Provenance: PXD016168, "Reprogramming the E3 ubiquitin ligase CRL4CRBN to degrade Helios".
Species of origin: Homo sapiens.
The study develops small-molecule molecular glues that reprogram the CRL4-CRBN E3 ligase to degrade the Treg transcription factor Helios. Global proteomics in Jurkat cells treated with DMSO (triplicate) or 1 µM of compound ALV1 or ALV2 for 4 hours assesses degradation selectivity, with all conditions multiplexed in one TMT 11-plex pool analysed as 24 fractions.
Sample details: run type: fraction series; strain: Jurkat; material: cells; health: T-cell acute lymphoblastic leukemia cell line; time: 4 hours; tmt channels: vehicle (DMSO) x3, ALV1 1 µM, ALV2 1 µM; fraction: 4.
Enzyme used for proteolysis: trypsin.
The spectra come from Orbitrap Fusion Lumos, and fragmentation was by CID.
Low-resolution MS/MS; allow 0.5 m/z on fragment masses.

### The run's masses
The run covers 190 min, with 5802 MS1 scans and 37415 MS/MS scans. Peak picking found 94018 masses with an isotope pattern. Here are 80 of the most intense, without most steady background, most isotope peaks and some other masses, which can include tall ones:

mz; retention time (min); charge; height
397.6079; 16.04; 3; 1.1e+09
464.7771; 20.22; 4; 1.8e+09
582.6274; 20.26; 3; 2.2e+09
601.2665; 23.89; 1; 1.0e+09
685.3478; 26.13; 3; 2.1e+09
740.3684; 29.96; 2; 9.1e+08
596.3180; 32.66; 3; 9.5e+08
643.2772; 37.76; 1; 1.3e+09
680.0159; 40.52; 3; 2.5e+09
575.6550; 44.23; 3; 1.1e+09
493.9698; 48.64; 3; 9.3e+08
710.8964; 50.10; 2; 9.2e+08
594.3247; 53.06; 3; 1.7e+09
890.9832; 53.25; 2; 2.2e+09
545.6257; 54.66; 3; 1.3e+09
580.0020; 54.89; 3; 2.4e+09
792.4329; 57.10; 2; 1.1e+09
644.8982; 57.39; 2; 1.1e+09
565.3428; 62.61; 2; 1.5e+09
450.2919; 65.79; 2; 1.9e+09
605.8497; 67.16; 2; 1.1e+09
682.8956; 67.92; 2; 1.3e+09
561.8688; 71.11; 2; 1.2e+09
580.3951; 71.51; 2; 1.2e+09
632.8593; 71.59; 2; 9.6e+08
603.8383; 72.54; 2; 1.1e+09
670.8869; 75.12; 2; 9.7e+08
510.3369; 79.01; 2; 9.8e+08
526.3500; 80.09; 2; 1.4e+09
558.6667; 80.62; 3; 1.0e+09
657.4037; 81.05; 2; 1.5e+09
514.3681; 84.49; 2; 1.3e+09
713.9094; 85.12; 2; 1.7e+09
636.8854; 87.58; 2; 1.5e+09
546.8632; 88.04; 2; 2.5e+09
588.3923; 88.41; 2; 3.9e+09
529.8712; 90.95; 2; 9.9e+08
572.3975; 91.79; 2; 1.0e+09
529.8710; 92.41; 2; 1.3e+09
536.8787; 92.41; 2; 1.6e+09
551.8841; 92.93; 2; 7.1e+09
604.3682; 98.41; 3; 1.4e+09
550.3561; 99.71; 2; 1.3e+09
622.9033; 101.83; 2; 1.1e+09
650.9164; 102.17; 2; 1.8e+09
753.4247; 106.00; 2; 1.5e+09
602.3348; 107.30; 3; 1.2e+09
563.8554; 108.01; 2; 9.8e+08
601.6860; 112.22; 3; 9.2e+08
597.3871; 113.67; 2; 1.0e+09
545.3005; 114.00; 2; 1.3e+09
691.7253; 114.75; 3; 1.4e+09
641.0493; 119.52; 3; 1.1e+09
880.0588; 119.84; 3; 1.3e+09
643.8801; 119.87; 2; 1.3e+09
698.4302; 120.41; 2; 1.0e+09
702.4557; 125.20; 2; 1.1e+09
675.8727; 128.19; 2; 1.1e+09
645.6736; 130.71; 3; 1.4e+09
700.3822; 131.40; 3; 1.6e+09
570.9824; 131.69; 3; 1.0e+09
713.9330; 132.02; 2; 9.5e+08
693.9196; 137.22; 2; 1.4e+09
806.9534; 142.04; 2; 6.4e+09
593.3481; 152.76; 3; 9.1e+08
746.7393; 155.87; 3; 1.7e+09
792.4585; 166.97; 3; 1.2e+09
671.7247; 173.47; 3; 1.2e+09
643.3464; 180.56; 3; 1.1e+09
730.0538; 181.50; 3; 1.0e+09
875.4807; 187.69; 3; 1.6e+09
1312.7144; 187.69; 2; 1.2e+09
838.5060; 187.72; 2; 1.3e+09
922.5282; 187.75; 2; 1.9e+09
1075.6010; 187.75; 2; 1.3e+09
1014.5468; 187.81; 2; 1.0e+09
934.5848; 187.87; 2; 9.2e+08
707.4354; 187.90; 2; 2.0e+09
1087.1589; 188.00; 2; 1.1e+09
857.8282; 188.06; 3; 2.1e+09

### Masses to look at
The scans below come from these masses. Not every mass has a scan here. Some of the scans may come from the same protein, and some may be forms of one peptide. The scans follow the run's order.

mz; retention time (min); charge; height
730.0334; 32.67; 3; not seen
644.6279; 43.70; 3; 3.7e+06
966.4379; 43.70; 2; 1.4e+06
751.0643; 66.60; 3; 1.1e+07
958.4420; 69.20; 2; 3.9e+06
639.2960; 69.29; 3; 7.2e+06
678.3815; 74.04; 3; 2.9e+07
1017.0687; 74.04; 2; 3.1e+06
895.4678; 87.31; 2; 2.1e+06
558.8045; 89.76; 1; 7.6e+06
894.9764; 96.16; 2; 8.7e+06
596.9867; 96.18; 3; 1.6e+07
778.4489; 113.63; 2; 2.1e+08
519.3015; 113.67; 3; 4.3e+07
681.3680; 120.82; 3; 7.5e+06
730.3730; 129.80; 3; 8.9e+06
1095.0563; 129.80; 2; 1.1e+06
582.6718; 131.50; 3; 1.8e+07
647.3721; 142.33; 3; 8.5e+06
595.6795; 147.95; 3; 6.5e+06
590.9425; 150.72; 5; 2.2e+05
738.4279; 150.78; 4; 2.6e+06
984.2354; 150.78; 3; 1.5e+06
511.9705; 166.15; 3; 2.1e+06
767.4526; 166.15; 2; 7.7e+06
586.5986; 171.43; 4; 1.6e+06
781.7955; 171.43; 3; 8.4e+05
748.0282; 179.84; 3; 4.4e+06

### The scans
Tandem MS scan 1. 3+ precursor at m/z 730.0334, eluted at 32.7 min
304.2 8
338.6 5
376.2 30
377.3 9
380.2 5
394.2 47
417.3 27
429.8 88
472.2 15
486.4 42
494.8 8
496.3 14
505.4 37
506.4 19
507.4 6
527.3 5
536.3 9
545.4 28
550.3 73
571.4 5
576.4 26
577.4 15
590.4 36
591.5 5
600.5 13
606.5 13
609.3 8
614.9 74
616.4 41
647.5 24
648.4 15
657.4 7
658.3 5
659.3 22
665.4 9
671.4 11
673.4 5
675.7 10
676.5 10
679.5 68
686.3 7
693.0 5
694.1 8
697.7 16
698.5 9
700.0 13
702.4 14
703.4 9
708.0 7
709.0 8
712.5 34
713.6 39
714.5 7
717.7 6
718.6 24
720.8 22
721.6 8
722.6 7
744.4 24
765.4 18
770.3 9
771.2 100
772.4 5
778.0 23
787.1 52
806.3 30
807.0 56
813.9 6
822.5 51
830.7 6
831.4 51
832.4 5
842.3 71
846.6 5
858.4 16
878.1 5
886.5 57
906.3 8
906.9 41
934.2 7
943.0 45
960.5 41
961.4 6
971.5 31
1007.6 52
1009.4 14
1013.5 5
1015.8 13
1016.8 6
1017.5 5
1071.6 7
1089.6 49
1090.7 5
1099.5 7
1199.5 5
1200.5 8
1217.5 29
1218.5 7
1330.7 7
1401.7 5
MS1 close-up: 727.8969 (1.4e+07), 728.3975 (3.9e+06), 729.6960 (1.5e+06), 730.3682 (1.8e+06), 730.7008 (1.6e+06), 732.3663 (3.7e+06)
Top hit: [+229.1629]-EHYQALQEESQAQLER
ID confidence: confident
Protein: Centrobin (CNTROB, Q8N137)
Peak identities:
* 304.2 = y2
* 417.3 = y3
* 545.4 = y4
* 616.4 = y5
* 744.4 = y6
* 831.4 = y7
* 960.5 = y8
* 1089.6 = y9
* 1217.5 = y10
* 609.3 = y10++
* 1330.7 = y11
* 1401.7 = y12
* 765.4 = y13++
* 496.3 = b2
* 659.3 = b3
* 394.2 = b4++
* 858.4 = b5
* 429.8 = b5++
* 971.5 = b6
* 486.4 = b6++
* 1099.5 = b7
* 550.3 = b7++
* 614.9 = b8++
* 679.5 = b9++
* 787.1 = b11++
* 822.5 = b12++
* 886.5 = b13++
* 943.0 = b14++
* 1007.6 = b15++
* 527.3 = y4-H2O
* 536.3 = y9-H2O++
* 600.5 = y10-H2O++
* 770.3 = b4-NH3
* 778.0 = b11-H2O++
* 832.4 = y7 isotope
* 961.4 = y8 isotope
* 1090.7 = y9 isotope
* 1218.5 = y10 isotope

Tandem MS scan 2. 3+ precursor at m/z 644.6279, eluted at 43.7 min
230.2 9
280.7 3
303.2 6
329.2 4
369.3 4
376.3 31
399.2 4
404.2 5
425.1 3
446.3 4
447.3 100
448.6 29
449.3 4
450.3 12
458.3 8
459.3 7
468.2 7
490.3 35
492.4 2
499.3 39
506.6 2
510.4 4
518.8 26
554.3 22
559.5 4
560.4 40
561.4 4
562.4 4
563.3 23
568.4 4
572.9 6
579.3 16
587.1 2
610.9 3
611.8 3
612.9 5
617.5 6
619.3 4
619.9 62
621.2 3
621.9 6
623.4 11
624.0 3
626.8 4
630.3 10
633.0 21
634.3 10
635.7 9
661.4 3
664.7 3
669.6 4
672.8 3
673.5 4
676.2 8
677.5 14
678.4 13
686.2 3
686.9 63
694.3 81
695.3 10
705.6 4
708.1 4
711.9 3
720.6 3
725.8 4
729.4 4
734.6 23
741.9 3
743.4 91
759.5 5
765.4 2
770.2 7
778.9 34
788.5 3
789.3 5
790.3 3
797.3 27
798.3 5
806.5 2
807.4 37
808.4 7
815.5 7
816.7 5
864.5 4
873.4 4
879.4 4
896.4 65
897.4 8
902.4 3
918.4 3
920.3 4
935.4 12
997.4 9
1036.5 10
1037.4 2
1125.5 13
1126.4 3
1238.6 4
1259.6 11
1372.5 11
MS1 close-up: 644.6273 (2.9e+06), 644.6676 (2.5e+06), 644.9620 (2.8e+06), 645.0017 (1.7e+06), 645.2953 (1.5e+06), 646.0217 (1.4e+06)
Top hit: [+229.1629]-C[+57.0215]DEYVTQLDEM[+15.9949]QR
ID confidence: confident
Protein: Protein bicaudal D homolog 1 (BICD1, Q96G01)
Peak identities:
* 303.2 = y2
* 450.3 = y3
* 579.3 = y4
* 694.3 = y5
* 807.4 = y6
* 404.2 = y6++
* 935.4 = y7
* 1036.5 = y8
* 518.8 = y8++
* 568.4 = y9++
* 634.3 = b3
* 797.3 = b4
* 896.4 = b5
* 997.4 = b6
* 499.3 = b6++
* 1125.5 = b7
* 563.3 = b7++
* 1238.6 = b8
* 619.9 = b8++
* 677.5 = b9++
* 741.9 = b10++
* 815.5 = b11++
* 676.2 = y5-H2O
* 918.4 = y7-NH3
* 490.3 = b6-H2O++
* 554.3 = b7-H2O++
* 695.3 = y5 isotope
* 798.3 = b4 isotope
* 808.4 = y6 isotope
* 897.4 = b5 isotope
* 1037.4 = y8 isotope
* 1126.4 = b7 isotope

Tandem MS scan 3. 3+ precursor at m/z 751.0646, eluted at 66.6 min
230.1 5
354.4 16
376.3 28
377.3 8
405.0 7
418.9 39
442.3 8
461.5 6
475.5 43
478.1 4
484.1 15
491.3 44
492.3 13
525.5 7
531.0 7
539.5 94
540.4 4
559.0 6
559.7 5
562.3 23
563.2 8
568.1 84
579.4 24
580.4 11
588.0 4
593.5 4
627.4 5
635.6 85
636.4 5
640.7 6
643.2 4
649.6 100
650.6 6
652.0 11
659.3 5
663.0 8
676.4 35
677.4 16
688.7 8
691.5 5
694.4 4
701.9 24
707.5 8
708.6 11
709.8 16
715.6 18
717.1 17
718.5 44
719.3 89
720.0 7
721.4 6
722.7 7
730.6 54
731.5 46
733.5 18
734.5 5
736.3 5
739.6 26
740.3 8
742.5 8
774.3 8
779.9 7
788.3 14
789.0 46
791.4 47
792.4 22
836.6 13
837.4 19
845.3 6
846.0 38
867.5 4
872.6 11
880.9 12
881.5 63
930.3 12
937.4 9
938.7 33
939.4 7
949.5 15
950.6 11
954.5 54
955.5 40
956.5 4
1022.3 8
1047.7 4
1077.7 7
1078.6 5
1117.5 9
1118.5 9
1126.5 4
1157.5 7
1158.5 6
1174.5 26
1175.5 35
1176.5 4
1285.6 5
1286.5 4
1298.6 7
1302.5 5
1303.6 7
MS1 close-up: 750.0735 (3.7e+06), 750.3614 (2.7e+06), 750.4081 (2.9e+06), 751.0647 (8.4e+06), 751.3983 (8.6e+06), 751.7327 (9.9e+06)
Top hit: [+229.1629]-VLHQELQGYYDNADK[+229.1629]
ID confidence: confident
Protein: Angiomotin-like protein 1 (AMOTL1, Q8IY63)
Peak identities:
* 376.3 = y1
* 491.3 = y2
* 562.3 = y3
* 676.4 = y4
* 791.4 = y5
* 954.5 = y6
* 1117.5 = y7
* 1174.5 = y8
* 588.0 = y8++
* 1302.5 = y9
* 652.0 = y9++
* 708.6 = y10++
* 442.3 = b2
* 579.4 = b3
* 707.5 = b4
* 354.4 = b4++
* 418.9 = b5++
* 949.5 = b6
* 475.5 = b6++
* 1077.7 = b7
* 539.5 = b7++
* 568.1 = b8++
* 649.6 = b9++
* 788.3 = b11++
* 880.9 = b13++
* 938.7 = b14++
* 659.3 = y4-NH3
* 774.3 = y5-NH3
* 937.4 = y6-NH3
* 1157.5 = y8-NH3
* 1285.6 = y9-NH3
* 836.6 = b5 or b12-H2O++
* 377.3 = y1 isotope
* 492.3 = y2 isotope
* 563.2 = y3 isotope
* 580.4 = b3 isotope
* 677.4 = y4 isotope
* 792.4 = y5 isotope
* 950.6 = b6 isotope
* 955.5 = y6 isotope
* 1078.6 = b7 isotope
* 1158.5 = y8-NH3 isotope
* 1286.5 = y9-NH3 isotope

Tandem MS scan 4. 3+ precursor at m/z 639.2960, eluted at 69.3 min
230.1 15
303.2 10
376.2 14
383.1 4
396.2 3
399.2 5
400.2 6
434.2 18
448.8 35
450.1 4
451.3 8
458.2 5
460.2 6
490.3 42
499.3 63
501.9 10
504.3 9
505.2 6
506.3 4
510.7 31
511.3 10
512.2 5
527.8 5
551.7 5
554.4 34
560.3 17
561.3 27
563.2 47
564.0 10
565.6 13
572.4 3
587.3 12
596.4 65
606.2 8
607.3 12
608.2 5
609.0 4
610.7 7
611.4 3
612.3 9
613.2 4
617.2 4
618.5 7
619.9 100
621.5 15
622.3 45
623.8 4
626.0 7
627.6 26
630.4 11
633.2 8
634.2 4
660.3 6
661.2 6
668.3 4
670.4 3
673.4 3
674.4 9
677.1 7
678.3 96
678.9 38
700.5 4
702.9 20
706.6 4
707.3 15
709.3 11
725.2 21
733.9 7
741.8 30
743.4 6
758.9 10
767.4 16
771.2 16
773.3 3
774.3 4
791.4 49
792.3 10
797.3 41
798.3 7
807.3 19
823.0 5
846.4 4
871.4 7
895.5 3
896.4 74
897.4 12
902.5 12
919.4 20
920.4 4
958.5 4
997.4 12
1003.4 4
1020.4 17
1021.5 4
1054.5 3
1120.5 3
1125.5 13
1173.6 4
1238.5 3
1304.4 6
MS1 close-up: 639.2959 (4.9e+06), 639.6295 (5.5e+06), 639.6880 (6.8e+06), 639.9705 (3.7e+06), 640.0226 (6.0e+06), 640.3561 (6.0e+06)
Relative to scan 2, the neutral mass is about 16.00 Da lighter. The peaks in common include that scan's b5, b6, b6++, b7, b8, b8++, b10++ and y2. Shifted by that mass, divided by the ion's charge: that scan's b11++ to 807.3, y3 to 434.2, y4 to 563.2, y5 to 678.3, y6 to 791.4.
Top hit: [+229.1629]-C[+57.0215]DEYVTQLDEMQR
ID confidence: confident
Protein: Protein bicaudal D homolog 1 (BICD1, Q96G01)
Peak identities:
* 303.2 = y2
* 434.2 = y3
* 563.2 = y4
* 678.3 = y5
* 791.4 = y6
* 396.2 = y6++
* 919.4 = y7
* 460.2 = y7++
* 1020.4 = y8
* 510.7 = y8++
* 560.3 = y9++
* 797.3 = b4
* 896.4 = b5
* 448.8 = b5++
* 997.4 = b6
* 499.3 = b6++
* 1125.5 = b7
* 1238.5 = b8
* 619.9 = b8++
* 741.8 = b10++
* 807.3 = b11++
* 871.4 = b12++
* 660.3 = y5-H2O
* 774.3 = y6-NH3
* 451.3 = y7-H2O++
* 1003.4 = y8-NH3
* 501.9 = y8-H2O++
* 490.3 = b6-H2O++
* 554.4 = b7-H2O++
* 668.3 = b9-H2O++
* 606.2 = a3
* 792.3 = y6 isotope
* 798.3 = b4 isotope
* 897.4 = b5 isotope
* 920.4 = y7 isotope
* 1021.5 = y8 isotope

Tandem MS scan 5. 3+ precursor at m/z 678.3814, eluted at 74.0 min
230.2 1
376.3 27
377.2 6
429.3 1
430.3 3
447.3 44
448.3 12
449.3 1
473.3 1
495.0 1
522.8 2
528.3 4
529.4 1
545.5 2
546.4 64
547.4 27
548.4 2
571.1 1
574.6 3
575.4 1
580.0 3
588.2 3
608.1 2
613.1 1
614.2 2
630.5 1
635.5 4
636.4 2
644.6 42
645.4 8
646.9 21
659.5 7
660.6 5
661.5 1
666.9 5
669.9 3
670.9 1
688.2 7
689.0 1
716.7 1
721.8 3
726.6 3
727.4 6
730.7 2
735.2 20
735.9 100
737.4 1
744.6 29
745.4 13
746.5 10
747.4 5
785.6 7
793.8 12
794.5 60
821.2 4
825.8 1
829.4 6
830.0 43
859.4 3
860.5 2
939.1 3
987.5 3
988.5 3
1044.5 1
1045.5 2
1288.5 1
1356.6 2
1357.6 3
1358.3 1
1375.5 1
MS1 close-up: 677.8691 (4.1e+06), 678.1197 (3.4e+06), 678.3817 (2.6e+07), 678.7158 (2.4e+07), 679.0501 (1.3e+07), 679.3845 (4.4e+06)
Top hit: [+229.1629]-SIGSAVDQGNESIVAK[+229.1629]
ID confidence: confident
Protein: Rac GTPase-activating protein 1 (RACGAP1, Q9H0H5)
Peak identities:
* 376.3 = y1
* 447.3 = y2
* 546.4 = y3
* 659.5 = y4
* 746.5 = y5
* 730.7 = y12++
* 859.4 = b7
* 987.5 = b8
* 1044.5 = b9
* 580.0 = b10++
* 644.6 = b11++
* 744.6 = b13++
* 829.4 = b15++
* 528.3 = y3-H2O
* 635.5 = b11-H2O++
* 735.2 = b13-H2O++
* 793.8 = b14++ or y14-H2O++
* 377.2 = y1 isotope
* 448.3 = y2 isotope
* 529.4 = y3-H2O isotope
* 547.4 = y3 isotope
* 747.4 = y5 isotope

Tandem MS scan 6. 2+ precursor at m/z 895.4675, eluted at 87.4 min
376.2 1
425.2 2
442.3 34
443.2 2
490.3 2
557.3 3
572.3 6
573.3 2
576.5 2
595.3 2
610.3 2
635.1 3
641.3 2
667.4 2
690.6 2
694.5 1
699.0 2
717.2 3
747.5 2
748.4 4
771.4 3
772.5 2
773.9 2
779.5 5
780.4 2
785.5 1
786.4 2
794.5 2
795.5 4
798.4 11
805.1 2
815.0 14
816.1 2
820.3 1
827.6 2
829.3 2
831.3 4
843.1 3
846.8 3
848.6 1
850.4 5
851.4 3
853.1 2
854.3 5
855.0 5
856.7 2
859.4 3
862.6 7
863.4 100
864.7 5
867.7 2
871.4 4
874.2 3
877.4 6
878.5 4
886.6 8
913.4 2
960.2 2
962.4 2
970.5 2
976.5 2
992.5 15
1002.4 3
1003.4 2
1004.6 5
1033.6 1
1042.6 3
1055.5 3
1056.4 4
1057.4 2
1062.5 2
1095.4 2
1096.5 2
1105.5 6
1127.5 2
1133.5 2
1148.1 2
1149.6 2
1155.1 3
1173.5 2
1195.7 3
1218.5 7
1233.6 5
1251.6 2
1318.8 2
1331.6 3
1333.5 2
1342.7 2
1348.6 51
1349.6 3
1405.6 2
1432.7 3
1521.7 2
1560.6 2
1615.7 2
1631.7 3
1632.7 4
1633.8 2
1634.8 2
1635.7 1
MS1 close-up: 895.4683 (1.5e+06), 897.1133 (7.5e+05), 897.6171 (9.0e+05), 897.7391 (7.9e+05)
Top hit: [+229.1629]-QNYIEDLQN[+0.9840]GPIR
ID confidence: confident
Protein: RNA/RNP complex-1-interacting phosphatase (DUSP11, O75319)
Peak identities:
* 442.3 = y4
* 557.3 = y5
* 798.4 = y7
* 1042.6 = y9
* 1432.7 = y12
* 748.4 = b4
* 877.4 = b5
* 992.5 = b6
* 1105.5 = b7
* 1233.6 = b8
* 1348.6 = b9
* 1615.7 = b12
* 859.4 = b5-H2O
* 1331.6 = b9-NH3
* 886.6 = precursor-H2O++
* 443.2 = y4 isotope
* 878.5 = b5 isotope
* 1349.6 = b9 isotope

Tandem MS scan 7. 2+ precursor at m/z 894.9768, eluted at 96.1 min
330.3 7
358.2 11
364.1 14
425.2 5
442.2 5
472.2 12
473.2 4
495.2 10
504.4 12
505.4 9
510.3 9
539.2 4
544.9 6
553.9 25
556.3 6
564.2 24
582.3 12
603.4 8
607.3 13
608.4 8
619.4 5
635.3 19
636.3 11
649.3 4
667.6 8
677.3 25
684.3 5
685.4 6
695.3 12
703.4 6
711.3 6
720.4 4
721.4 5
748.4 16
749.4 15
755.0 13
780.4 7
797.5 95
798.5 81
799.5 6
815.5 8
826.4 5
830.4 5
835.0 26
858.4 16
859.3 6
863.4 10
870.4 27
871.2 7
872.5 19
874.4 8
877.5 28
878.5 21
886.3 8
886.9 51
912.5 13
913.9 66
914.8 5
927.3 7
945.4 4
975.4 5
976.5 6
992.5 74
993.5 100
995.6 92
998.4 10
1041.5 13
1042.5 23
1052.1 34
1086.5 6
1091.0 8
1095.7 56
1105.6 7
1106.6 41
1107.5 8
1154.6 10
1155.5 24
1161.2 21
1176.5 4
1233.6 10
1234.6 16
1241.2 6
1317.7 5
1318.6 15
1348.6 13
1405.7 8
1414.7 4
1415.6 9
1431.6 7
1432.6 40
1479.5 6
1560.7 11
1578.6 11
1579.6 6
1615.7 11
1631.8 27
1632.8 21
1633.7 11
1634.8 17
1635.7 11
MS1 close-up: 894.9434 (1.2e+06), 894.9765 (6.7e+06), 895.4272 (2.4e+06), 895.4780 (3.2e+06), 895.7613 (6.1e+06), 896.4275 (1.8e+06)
Relative to scan 6, this peptide measures about 0.98 Da lighter. The peaks in common include scan 6's b4, b5, b6, b7, b8 and y4.
Top hit: [+229.1629]-QNYIEDLQNGPIR
ID confidence: confident
Protein: RNA/RNP complex-1-interacting phosphatase (DUSP11, O75319)
Peak identities:
* 442.2 = y4
* 556.3 = y5
* 684.3 = y6
* 797.5 = y7
* 912.5 = y8
* 1041.5 = y9
* 1154.6 = y10
* 1317.7 = y11
* 1431.6 = y12
* 358.2 = b1
* 472.2 = b2
* 635.3 = b3
* 748.4 = b4
* 877.5 = b5
* 992.5 = b6
* 1105.6 = b7
* 1233.6 = b8
* 425.2 = y4-NH3
* 539.2 = y5-NH3
* 780.4 = y7-NH3
* 1414.7 = y12-NH3
* 975.4 = b6-NH3
* 330.3 = a1
* 607.3 = a3
* 720.4 = a4
* 886.9 = precursor-NH3++
* 473.2 = b2 isotope

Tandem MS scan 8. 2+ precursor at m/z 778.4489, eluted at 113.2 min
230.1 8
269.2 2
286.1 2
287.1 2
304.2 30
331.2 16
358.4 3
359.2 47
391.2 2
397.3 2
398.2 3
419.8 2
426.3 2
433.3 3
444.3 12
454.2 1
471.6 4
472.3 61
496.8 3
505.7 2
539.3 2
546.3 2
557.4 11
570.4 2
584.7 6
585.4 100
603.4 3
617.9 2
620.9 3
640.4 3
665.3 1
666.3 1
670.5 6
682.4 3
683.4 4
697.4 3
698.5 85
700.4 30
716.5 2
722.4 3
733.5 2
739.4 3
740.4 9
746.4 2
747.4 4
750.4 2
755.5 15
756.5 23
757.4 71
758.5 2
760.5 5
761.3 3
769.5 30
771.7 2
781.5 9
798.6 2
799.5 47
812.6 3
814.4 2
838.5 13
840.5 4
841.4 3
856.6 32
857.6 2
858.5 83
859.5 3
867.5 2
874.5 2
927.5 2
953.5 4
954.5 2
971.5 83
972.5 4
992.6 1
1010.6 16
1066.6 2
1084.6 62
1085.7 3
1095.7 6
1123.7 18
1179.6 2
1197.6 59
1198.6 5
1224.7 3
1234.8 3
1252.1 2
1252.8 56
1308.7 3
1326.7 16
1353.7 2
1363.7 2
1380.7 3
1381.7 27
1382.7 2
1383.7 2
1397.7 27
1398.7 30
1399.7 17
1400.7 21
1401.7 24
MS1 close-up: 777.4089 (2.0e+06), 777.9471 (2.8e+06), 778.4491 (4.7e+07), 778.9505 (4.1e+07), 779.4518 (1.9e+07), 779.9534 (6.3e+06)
Top hit: [+229.1629]-ELLLTGPGLEER
ID confidence: confident
Protein: Leucine-rich repeat-containing protein 47 (LRRC47, Q8N1G4)
Peak identities:
* 304.2 = y2
* 433.3 = y3
* 546.3 = y4
* 603.4 = y5
* 700.4 = y6
* 757.4 = y7
* 858.5 = y8
* 971.5 = y9
* 1084.6 = y10
* 1197.6 = y11
* 359.2 = b1
* 472.3 = b2
* 585.4 = b3
* 698.5 = b4
* 799.5 = b5
* 856.6 = b6
* 1010.6 = b8
* 1123.7 = b9
* 1252.8 = b10
* 1381.7 = b11
* 287.1 = y2-NH3
* 682.4 = y6-H2O
* 683.4 = y6-NH3
* 739.4 = y7-H2O
* 740.4 = y7-NH3
* 840.5 = y8-H2O
* 1066.6 = y10-H2O
* 781.5 = b5-H2O
* 838.5 = b6-H2O
* 992.6 = b8-H2O
* 1234.8 = b10-H2O
* 331.2 = a1
* 444.3 = a2
* 557.4 = a3
* 670.5 = a4
* 1095.7 = a9
* 769.5 = precursor-H2O++
* 758.5 = y7 isotope
* 857.6 = b6 isotope
* 859.5 = y8 isotope
* 972.5 = y9 isotope
* 1085.7 = y10 isotope
* 1198.6 = y11 isotope
* 1382.7 = b11 isotope

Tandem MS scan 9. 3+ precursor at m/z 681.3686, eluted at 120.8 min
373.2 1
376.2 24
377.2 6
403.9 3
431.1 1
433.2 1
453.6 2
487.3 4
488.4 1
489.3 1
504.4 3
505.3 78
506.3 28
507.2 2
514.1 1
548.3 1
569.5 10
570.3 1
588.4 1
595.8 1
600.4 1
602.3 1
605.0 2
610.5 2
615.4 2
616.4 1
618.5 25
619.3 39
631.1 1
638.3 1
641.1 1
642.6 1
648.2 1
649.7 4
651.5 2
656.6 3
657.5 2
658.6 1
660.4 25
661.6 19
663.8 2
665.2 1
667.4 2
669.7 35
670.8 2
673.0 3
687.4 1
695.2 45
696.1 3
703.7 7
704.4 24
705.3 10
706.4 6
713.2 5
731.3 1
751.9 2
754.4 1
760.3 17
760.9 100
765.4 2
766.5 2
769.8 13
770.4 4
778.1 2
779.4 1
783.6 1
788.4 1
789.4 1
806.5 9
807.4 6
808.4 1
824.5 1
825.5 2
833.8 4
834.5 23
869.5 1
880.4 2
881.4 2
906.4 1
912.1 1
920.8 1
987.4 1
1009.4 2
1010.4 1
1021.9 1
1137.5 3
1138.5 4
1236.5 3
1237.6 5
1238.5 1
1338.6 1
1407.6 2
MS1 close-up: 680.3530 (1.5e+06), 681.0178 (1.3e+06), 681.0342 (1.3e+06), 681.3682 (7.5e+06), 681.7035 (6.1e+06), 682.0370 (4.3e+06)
Top hit: [+229.1629]-IQMYDEQVTSLEK[+229.1629]
ID confidence: confident
Protein: Protein bicaudal D homolog 1 (BICD1, Q96G01)
Peak identities:
* 376.2 = y1
* 505.3 = y2
* 618.5 = y3
* 806.5 = y5
* 403.9 = y5++
* 765.4 = b4
* 1137.5 = b7
* 569.5 = b7++
* 1236.5 = b8
* 669.7 = b9++
* 713.2 = b10++
* 769.8 = b11++
* 487.3 = y2-H2O
* 660.4 = b9-H2O++
* 760.3 = b11-H2O++
* 377.2 = y1 isotope
* 488.4 = y2-H2O isotope
* 506.3 = y2 isotope
* 807.4 = y5 isotope

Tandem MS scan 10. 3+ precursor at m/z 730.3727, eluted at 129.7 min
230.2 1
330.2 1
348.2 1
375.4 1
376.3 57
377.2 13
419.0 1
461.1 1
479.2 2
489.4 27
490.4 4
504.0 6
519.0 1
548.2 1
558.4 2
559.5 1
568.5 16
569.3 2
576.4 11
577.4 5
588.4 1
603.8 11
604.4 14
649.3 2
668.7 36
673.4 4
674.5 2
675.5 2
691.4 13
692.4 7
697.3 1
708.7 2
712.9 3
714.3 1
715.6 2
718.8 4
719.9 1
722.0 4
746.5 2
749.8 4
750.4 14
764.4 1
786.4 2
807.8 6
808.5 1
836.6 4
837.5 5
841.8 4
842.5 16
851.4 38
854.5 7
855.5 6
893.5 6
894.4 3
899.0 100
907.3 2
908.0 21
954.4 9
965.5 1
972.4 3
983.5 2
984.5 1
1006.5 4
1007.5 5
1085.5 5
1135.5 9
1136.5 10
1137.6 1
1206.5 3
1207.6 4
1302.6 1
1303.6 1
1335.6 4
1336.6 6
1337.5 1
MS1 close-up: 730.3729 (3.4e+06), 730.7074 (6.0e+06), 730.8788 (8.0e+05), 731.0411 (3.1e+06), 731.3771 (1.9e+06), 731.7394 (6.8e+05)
Top hit: [+229.1629]-QQYDELEAEYDSLK[+229.1629]
ID confidence: confident
Protein: Protein bicaudal D homolog 1 (BICD1, Q96G01)
Peak identities:
* 376.3 = y1
* 489.4 = y2
* 576.4 = y3
* 691.4 = y4
* 854.5 = y5
* 893.5 = b5
* 1006.5 = b6
* 1135.5 = b7
* 568.5 = b7++
* 1206.5 = b8
* 603.8 = b8++
* 1335.6 = b9
* 668.7 = b9++
* 851.4 = b12++
* 673.4 = y4-H2O
* 836.6 = y5-H2O
* 837.5 = y5-NH3
* 377.2 = y1 isotope
* 490.4 = y2 isotope
* 577.4 = y3 isotope
* 692.4 = y4 isotope
* 894.4 = b5 isotope

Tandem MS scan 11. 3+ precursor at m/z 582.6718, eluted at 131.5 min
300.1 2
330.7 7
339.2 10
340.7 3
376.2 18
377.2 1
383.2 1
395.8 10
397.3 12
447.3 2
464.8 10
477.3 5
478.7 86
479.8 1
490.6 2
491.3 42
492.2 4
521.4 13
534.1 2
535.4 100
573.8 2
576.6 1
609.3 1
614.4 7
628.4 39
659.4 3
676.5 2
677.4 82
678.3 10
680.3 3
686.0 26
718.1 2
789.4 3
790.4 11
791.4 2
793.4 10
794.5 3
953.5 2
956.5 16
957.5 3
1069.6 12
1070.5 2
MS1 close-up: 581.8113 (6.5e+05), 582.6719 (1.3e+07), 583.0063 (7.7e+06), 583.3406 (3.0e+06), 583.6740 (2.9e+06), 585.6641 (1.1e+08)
Top hit: [+229.1629]-HEIALYIWDK[+229.1629]
ID confidence: confident
Protein: Beta-1,3-glucosyltransferase (B3GLCT, Q6Y288)
Peak identities:
* 376.2 = y1
* 491.3 = y2
* 677.4 = y3
* 790.4 = y4
* 395.8 = y4++
* 953.5 = y5
* 477.3 = y5++
* 609.3 = b3
* 680.3 = b4
* 340.7 = b4++
* 793.4 = b5
* 397.3 = b5++
* 956.5 = b6
* 478.7 = b6++
* 1069.6 = b7
* 535.4 = b7++
* 628.4 = b8++
* 686.0 = b9++
* 659.4 = y3-H2O
* 339.2 = a1 or y3++
* 377.2 = y1 isotope
* 492.2 = y2 isotope
* 678.3 = y3 isotope
* 791.4 = y4 isotope
* 794.5 = b5 isotope
* 957.5 = b6 isotope
* 1070.5 = b7 isotope

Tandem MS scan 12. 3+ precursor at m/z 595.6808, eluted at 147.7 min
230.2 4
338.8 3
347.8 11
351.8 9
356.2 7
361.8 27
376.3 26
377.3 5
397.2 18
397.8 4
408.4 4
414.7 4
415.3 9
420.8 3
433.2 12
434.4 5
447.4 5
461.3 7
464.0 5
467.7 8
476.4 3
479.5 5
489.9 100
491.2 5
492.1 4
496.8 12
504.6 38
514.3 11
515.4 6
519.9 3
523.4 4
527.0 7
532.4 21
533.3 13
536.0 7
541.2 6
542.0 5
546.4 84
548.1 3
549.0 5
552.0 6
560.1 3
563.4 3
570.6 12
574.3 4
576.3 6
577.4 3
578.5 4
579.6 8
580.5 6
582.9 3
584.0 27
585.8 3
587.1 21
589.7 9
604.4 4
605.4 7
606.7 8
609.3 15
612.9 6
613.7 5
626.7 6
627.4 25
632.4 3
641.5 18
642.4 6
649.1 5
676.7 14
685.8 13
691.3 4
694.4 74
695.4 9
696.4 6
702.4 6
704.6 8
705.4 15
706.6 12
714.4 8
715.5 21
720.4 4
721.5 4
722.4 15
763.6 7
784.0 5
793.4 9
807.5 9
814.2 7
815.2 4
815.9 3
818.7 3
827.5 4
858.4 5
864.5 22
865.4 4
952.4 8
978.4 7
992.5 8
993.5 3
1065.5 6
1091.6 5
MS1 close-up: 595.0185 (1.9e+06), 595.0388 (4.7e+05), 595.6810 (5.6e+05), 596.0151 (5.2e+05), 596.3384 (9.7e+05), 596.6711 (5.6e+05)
Top hit: [+229.1629]-APGPGLAQGLPQLHSL
ID confidence: confident
Protein: Leucine-rich repeat-containing protein 47 (LRRC47, Q8N1G4)
Peak identities:
* 356.2 = y3
* 694.4 = y6
* 347.8 = y6++
* 807.5 = y7
* 864.5 = y8
* 433.2 = y8++
* 992.5 = y9
* 496.8 = y9++
* 532.4 = y10++
* 609.3 = b5
* 722.4 = b6
* 793.4 = b7
* 978.4 = b9
* 489.9 = b9++
* 1091.6 = b10
* 546.4 = b10++
* 715.5 = b13++
* 706.6 = b13-H2O++
* 589.7 = precursor-H2O+++
* 695.4 = y6 isotope
* 865.4 = y8 isotope
* 993.5 = y9 isotope

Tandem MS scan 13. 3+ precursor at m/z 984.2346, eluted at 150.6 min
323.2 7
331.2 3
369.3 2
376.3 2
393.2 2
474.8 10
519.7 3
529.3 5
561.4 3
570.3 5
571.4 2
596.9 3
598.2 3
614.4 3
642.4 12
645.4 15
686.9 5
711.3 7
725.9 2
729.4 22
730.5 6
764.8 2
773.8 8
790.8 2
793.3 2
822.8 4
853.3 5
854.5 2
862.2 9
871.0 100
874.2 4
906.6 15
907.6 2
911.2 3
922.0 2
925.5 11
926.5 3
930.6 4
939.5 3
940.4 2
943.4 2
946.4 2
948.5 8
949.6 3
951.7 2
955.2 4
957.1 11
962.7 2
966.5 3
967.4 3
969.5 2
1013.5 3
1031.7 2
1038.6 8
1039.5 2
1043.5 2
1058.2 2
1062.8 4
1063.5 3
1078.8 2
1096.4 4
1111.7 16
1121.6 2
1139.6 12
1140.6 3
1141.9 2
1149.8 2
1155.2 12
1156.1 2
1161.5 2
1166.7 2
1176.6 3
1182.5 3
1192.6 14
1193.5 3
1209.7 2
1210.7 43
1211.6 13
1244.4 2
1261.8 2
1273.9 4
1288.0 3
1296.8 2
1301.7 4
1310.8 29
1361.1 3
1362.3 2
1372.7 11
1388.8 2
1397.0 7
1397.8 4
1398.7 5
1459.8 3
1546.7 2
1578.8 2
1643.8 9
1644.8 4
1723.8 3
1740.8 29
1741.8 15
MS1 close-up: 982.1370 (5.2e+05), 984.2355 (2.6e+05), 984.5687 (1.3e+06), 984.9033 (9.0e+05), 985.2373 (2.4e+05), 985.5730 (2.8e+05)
Top hit: [+229.1629]-TPTISPVITAPPSSPVLDTSDIRK[+229.1629]
ID confidence: confident
Protein: Protein bicaudal D homolog 1 (BICD1, Q96G01)
Peak identities:
* 376.3 = y1
* 645.4 = y3
* 948.5 = y6
* 474.8 = y6++
* 1176.6 = y8
* 1372.7 = y10
* 1459.8 = y11
* 1546.7 = y12
* 773.8 = y12++
* 1643.8 = y13
* 1740.8 = y14
* 871.0 = y14++
* 906.6 = y15++
* 957.1 = y16++
* 1013.5 = y17++
* 1155.2 = y20++
* 1310.8 = y23++
* 331.2 = b1
* 529.3 = b3
* 642.4 = b4
* 729.4 = b5
* 925.5 = b7
* 1038.6 = b8
* 1139.6 = b9
* 1210.7 = b10
* 1578.8 = b14
* 930.6 = y6-H2O
* 711.3 = b5-H2O
* 1192.6 = b10-H2O
* 862.2 = y14-H2O++ or y14-NH3++
* 1111.7 = y19++ or a9
* 926.5 = b7 isotope
* 949.6 = y6 isotope
* 1039.5 = b8 isotope
* 1140.6 = b9 isotope
* 1193.5 = b10-H2O isotope
* 1644.8 = y13 isotope
* 1741.8 = y14 isotope

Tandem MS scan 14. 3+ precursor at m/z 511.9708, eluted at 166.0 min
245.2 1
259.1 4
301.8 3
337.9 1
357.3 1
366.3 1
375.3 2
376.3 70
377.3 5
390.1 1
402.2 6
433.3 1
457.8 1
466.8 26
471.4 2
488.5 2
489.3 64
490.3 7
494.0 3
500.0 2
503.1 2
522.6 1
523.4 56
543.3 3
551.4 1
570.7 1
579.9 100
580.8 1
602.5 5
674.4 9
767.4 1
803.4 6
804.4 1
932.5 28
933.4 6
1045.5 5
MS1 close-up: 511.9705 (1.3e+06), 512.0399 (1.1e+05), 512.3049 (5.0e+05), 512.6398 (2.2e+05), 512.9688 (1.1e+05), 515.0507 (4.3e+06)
Top hit: [+229.1629]-EALMEEILK[+229.1629]
ID confidence: confident
Protein: Protein bicaudal D homolog 1 (BICD1, Q96G01) (or a close relative)
Peak identities:
* 376.3 = y1
* 489.3 = y2
* 602.5 = y3
* 301.8 = y3++
* 543.3 = b3
* 674.4 = b4
* 803.4 = b5
* 932.5 = b6
* 466.8 = b6++
* 1045.5 = b7
* 523.4 = b7++
* 579.9 = b8++
* 471.4 = y2-H2O
* 377.3 = y1 isotope
* 490.3 = y2 isotope
* 804.4 = b5 isotope
* 933.4 = b6 isotope

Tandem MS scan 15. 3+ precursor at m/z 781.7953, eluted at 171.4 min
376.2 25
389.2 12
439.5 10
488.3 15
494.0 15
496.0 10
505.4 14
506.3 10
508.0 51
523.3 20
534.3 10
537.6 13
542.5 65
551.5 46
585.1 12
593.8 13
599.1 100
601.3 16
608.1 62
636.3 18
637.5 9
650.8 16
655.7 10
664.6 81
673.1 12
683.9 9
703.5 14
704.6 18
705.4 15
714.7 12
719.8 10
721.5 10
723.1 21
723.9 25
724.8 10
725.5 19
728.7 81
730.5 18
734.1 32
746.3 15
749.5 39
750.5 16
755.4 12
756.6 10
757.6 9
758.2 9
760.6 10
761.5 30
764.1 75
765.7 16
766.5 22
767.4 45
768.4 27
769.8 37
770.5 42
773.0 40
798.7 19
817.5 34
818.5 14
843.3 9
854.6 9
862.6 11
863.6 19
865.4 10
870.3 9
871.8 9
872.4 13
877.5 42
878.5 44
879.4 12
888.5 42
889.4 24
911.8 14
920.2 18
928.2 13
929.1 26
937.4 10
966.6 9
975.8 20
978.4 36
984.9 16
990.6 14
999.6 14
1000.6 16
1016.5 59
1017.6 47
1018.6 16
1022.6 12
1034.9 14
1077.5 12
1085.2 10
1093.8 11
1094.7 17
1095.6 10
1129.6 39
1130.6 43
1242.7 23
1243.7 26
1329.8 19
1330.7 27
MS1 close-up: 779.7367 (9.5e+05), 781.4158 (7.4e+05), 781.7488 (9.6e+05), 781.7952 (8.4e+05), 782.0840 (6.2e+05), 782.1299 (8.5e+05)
Top hit: [+229.1629]-GVHILQHSLIQASELVLTR
ID confidence: confident
Protein: KICSTOR complex protein kaptin (KPTN, Q9Y664)
Peak identities:
* 389.2 = y3
* 488.3 = y4
* 601.3 = y5
* 730.5 = y6
* 817.5 = y7
* 888.5 = y8
* 1016.5 = y9
* 1129.6 = y10
* 1242.7 = y11
* 1329.8 = y12
* 734.1 = y13++
* 854.6 = y15++
* 523.3 = b3
* 636.3 = b4
* 749.5 = b5
* 877.5 = b6
* 439.5 = b6++
* 508.0 = b7++
* 551.5 = b8++
* 608.1 = b9++
* 664.6 = b10++
* 728.7 = b11++
* 764.1 = b12++
* 978.4 = b16++
* 1085.2 = b18++
* 637.5 = b4 isotope
* 750.5 = b5 isotope
* 818.5 = y7 isotope
* 889.4 = y8 isotope
* 1017.6 = y9 isotope

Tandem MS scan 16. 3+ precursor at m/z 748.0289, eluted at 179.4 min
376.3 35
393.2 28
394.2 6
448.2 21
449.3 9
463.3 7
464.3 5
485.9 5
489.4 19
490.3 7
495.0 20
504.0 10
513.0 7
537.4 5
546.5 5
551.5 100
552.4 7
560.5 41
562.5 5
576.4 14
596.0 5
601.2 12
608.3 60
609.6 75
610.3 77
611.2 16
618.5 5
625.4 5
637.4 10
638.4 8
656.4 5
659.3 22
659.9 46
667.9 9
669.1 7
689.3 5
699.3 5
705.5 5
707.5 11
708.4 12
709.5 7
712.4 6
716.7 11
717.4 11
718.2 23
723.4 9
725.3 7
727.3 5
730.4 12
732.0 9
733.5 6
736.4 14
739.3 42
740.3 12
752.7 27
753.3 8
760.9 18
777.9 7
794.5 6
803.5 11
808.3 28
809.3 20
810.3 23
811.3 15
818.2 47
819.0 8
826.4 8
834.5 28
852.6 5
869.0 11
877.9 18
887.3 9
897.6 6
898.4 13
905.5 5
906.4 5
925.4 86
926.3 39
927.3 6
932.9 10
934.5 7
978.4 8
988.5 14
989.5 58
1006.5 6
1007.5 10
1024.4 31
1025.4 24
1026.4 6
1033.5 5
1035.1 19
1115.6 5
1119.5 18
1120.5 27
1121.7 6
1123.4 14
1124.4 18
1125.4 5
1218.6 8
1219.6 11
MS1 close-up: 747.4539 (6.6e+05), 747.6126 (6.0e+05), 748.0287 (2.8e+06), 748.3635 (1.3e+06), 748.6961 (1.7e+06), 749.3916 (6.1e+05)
Top hit: [+229.1629]-YPGC[+57.0215]TPTIVVDAMC[+57.0215]C[+57.0215]LR
ID confidence: confident
Protein: Constitutive coactivator of peroxisome proliferator-activated receptor gamma (FAM120B, Q96EK7)
Peak identities:
* 448.2 = y3
* 608.3 = y4
* 739.3 = y5
* 810.3 = y6
* 1024.4 = y8
* 1123.4 = y9
* 393.2 = b1
* 808.3 = b5
* 905.5 = b6
* 1006.5 = b7
* 1119.5 = b8
* 560.5 = b8++
* 1218.6 = b9
* 610.3 = b9++
* 659.3 = b10++
* 752.7 = b12++
* 818.2 = b13++
* 1219.6 = y10-NH3
* 689.3 = b4-H2O
* 551.5 = b8-H2O++
* 925.4 = y7 or y16++
* 394.2 = b1 isotope
* 449.3 = y3 isotope
* 740.3 = y5 isotope
* 811.3 = y6 isotope
* 1025.4 = y8 isotope

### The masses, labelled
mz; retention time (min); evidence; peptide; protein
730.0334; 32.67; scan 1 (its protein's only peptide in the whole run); [+229.1629]-EHYQALQEESQAQLER; CNTROB (rests on one peptide)
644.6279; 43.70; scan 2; [+229.1629]-C[+57.0215]DEYVTQLDEM[+15.9949]QR; BICD1
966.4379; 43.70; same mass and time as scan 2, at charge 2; [+229.1629]-C[+57.0215]DEYVTQLDEM[+15.9949]QR; BICD1
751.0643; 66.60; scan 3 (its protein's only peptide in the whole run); [+229.1629]-VLHQELQGYYDNADK[+229.1629]; AMOTL1 (rests on one peptide)
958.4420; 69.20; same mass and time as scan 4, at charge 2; [+229.1629]-C[+57.0215]DEYVTQLDEMQR; BICD1
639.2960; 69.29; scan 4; [+229.1629]-C[+57.0215]DEYVTQLDEMQR; BICD1
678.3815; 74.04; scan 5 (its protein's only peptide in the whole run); [+229.1629]-SIGSAVDQGNESIVAK[+229.1629]; RACGAP1 (rests on one peptide)
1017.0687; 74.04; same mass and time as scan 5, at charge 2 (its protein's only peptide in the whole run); [+229.1629]-SIGSAVDQGNESIVAK[+229.1629]; RACGAP1 (rests on one peptide)
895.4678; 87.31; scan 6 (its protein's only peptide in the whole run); [+229.1629]-QNYIEDLQN[+0.9840]GPIR; DUSP11 (rests on one peptide)
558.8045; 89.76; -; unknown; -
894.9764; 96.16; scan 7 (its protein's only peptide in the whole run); [+229.1629]-QNYIEDLQNGPIR; DUSP11 (rests on one peptide)
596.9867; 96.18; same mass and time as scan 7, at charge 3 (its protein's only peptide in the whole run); [+229.1629]-QNYIEDLQNGPIR; DUSP11 (rests on one peptide)
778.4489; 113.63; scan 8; [+229.1629]-ELLLTGPGLEER; LRRC47
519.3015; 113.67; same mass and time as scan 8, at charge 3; [+229.1629]-ELLLTGPGLEER; LRRC47
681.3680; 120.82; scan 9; [+229.1629]-IQMYDEQVTSLEK[+229.1629]; BICD1
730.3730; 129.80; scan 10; [+229.1629]-QQYDELEAEYDSLK[+229.1629]; BICD1
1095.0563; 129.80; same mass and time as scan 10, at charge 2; [+229.1629]-QQYDELEAEYDSLK[+229.1629]; BICD1
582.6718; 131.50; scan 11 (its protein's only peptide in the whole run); [+229.1629]-HEIALYIWDK[+229.1629]; B3GLCT (rests on one peptide)
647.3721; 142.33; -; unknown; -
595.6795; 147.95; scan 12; [+229.1629]-APGPGLAQGLPQLHSL; LRRC47
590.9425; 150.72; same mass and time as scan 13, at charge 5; [+229.1629]-TPTISPVITAPPSSPVLDTSDIRK[+229.1629]; BICD1
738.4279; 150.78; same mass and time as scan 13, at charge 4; [+229.1629]-TPTISPVITAPPSSPVLDTSDIRK[+229.1629]; BICD1
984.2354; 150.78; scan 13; [+229.1629]-TPTISPVITAPPSSPVLDTSDIRK[+229.1629]; BICD1
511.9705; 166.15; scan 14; [+229.1629]-EALMEEILK[+229.1629]; BICD1 (or a close relative)
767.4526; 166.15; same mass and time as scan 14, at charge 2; [+229.1629]-EALMEEILK[+229.1629]; BICD1 (or a close relative)
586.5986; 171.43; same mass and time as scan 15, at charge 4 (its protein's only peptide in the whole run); [+229.1629]-GVHILQHSLIQASELVLTR; KPTN (rests on one peptide)
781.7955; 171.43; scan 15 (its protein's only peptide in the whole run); [+229.1629]-GVHILQHSLIQASELVLTR; KPTN (rests on one peptide)
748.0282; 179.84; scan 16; [+229.1629]-YPGC[+57.0215]TPTIVVDAMC[+57.0215]C[+57.0215]LR; FAM120B

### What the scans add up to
- Scans 2, 4, 9, 10, 13 and 14: 5 peptides of Protein bicaudal D homolog 1 (BICD1, Q96G01). These scans cover residues 50-63, 459-471, 597-620, 668-676 and 752-764 of its 975 residues. 1 of the peptides could also come from a close relative.
- Scans 8 and 12: 2 peptides of Leucine-rich repeat-containing protein 47 (LRRC47, Q8N1G4). These scans cover residues 23-34 and 65-80 of its 583 residues.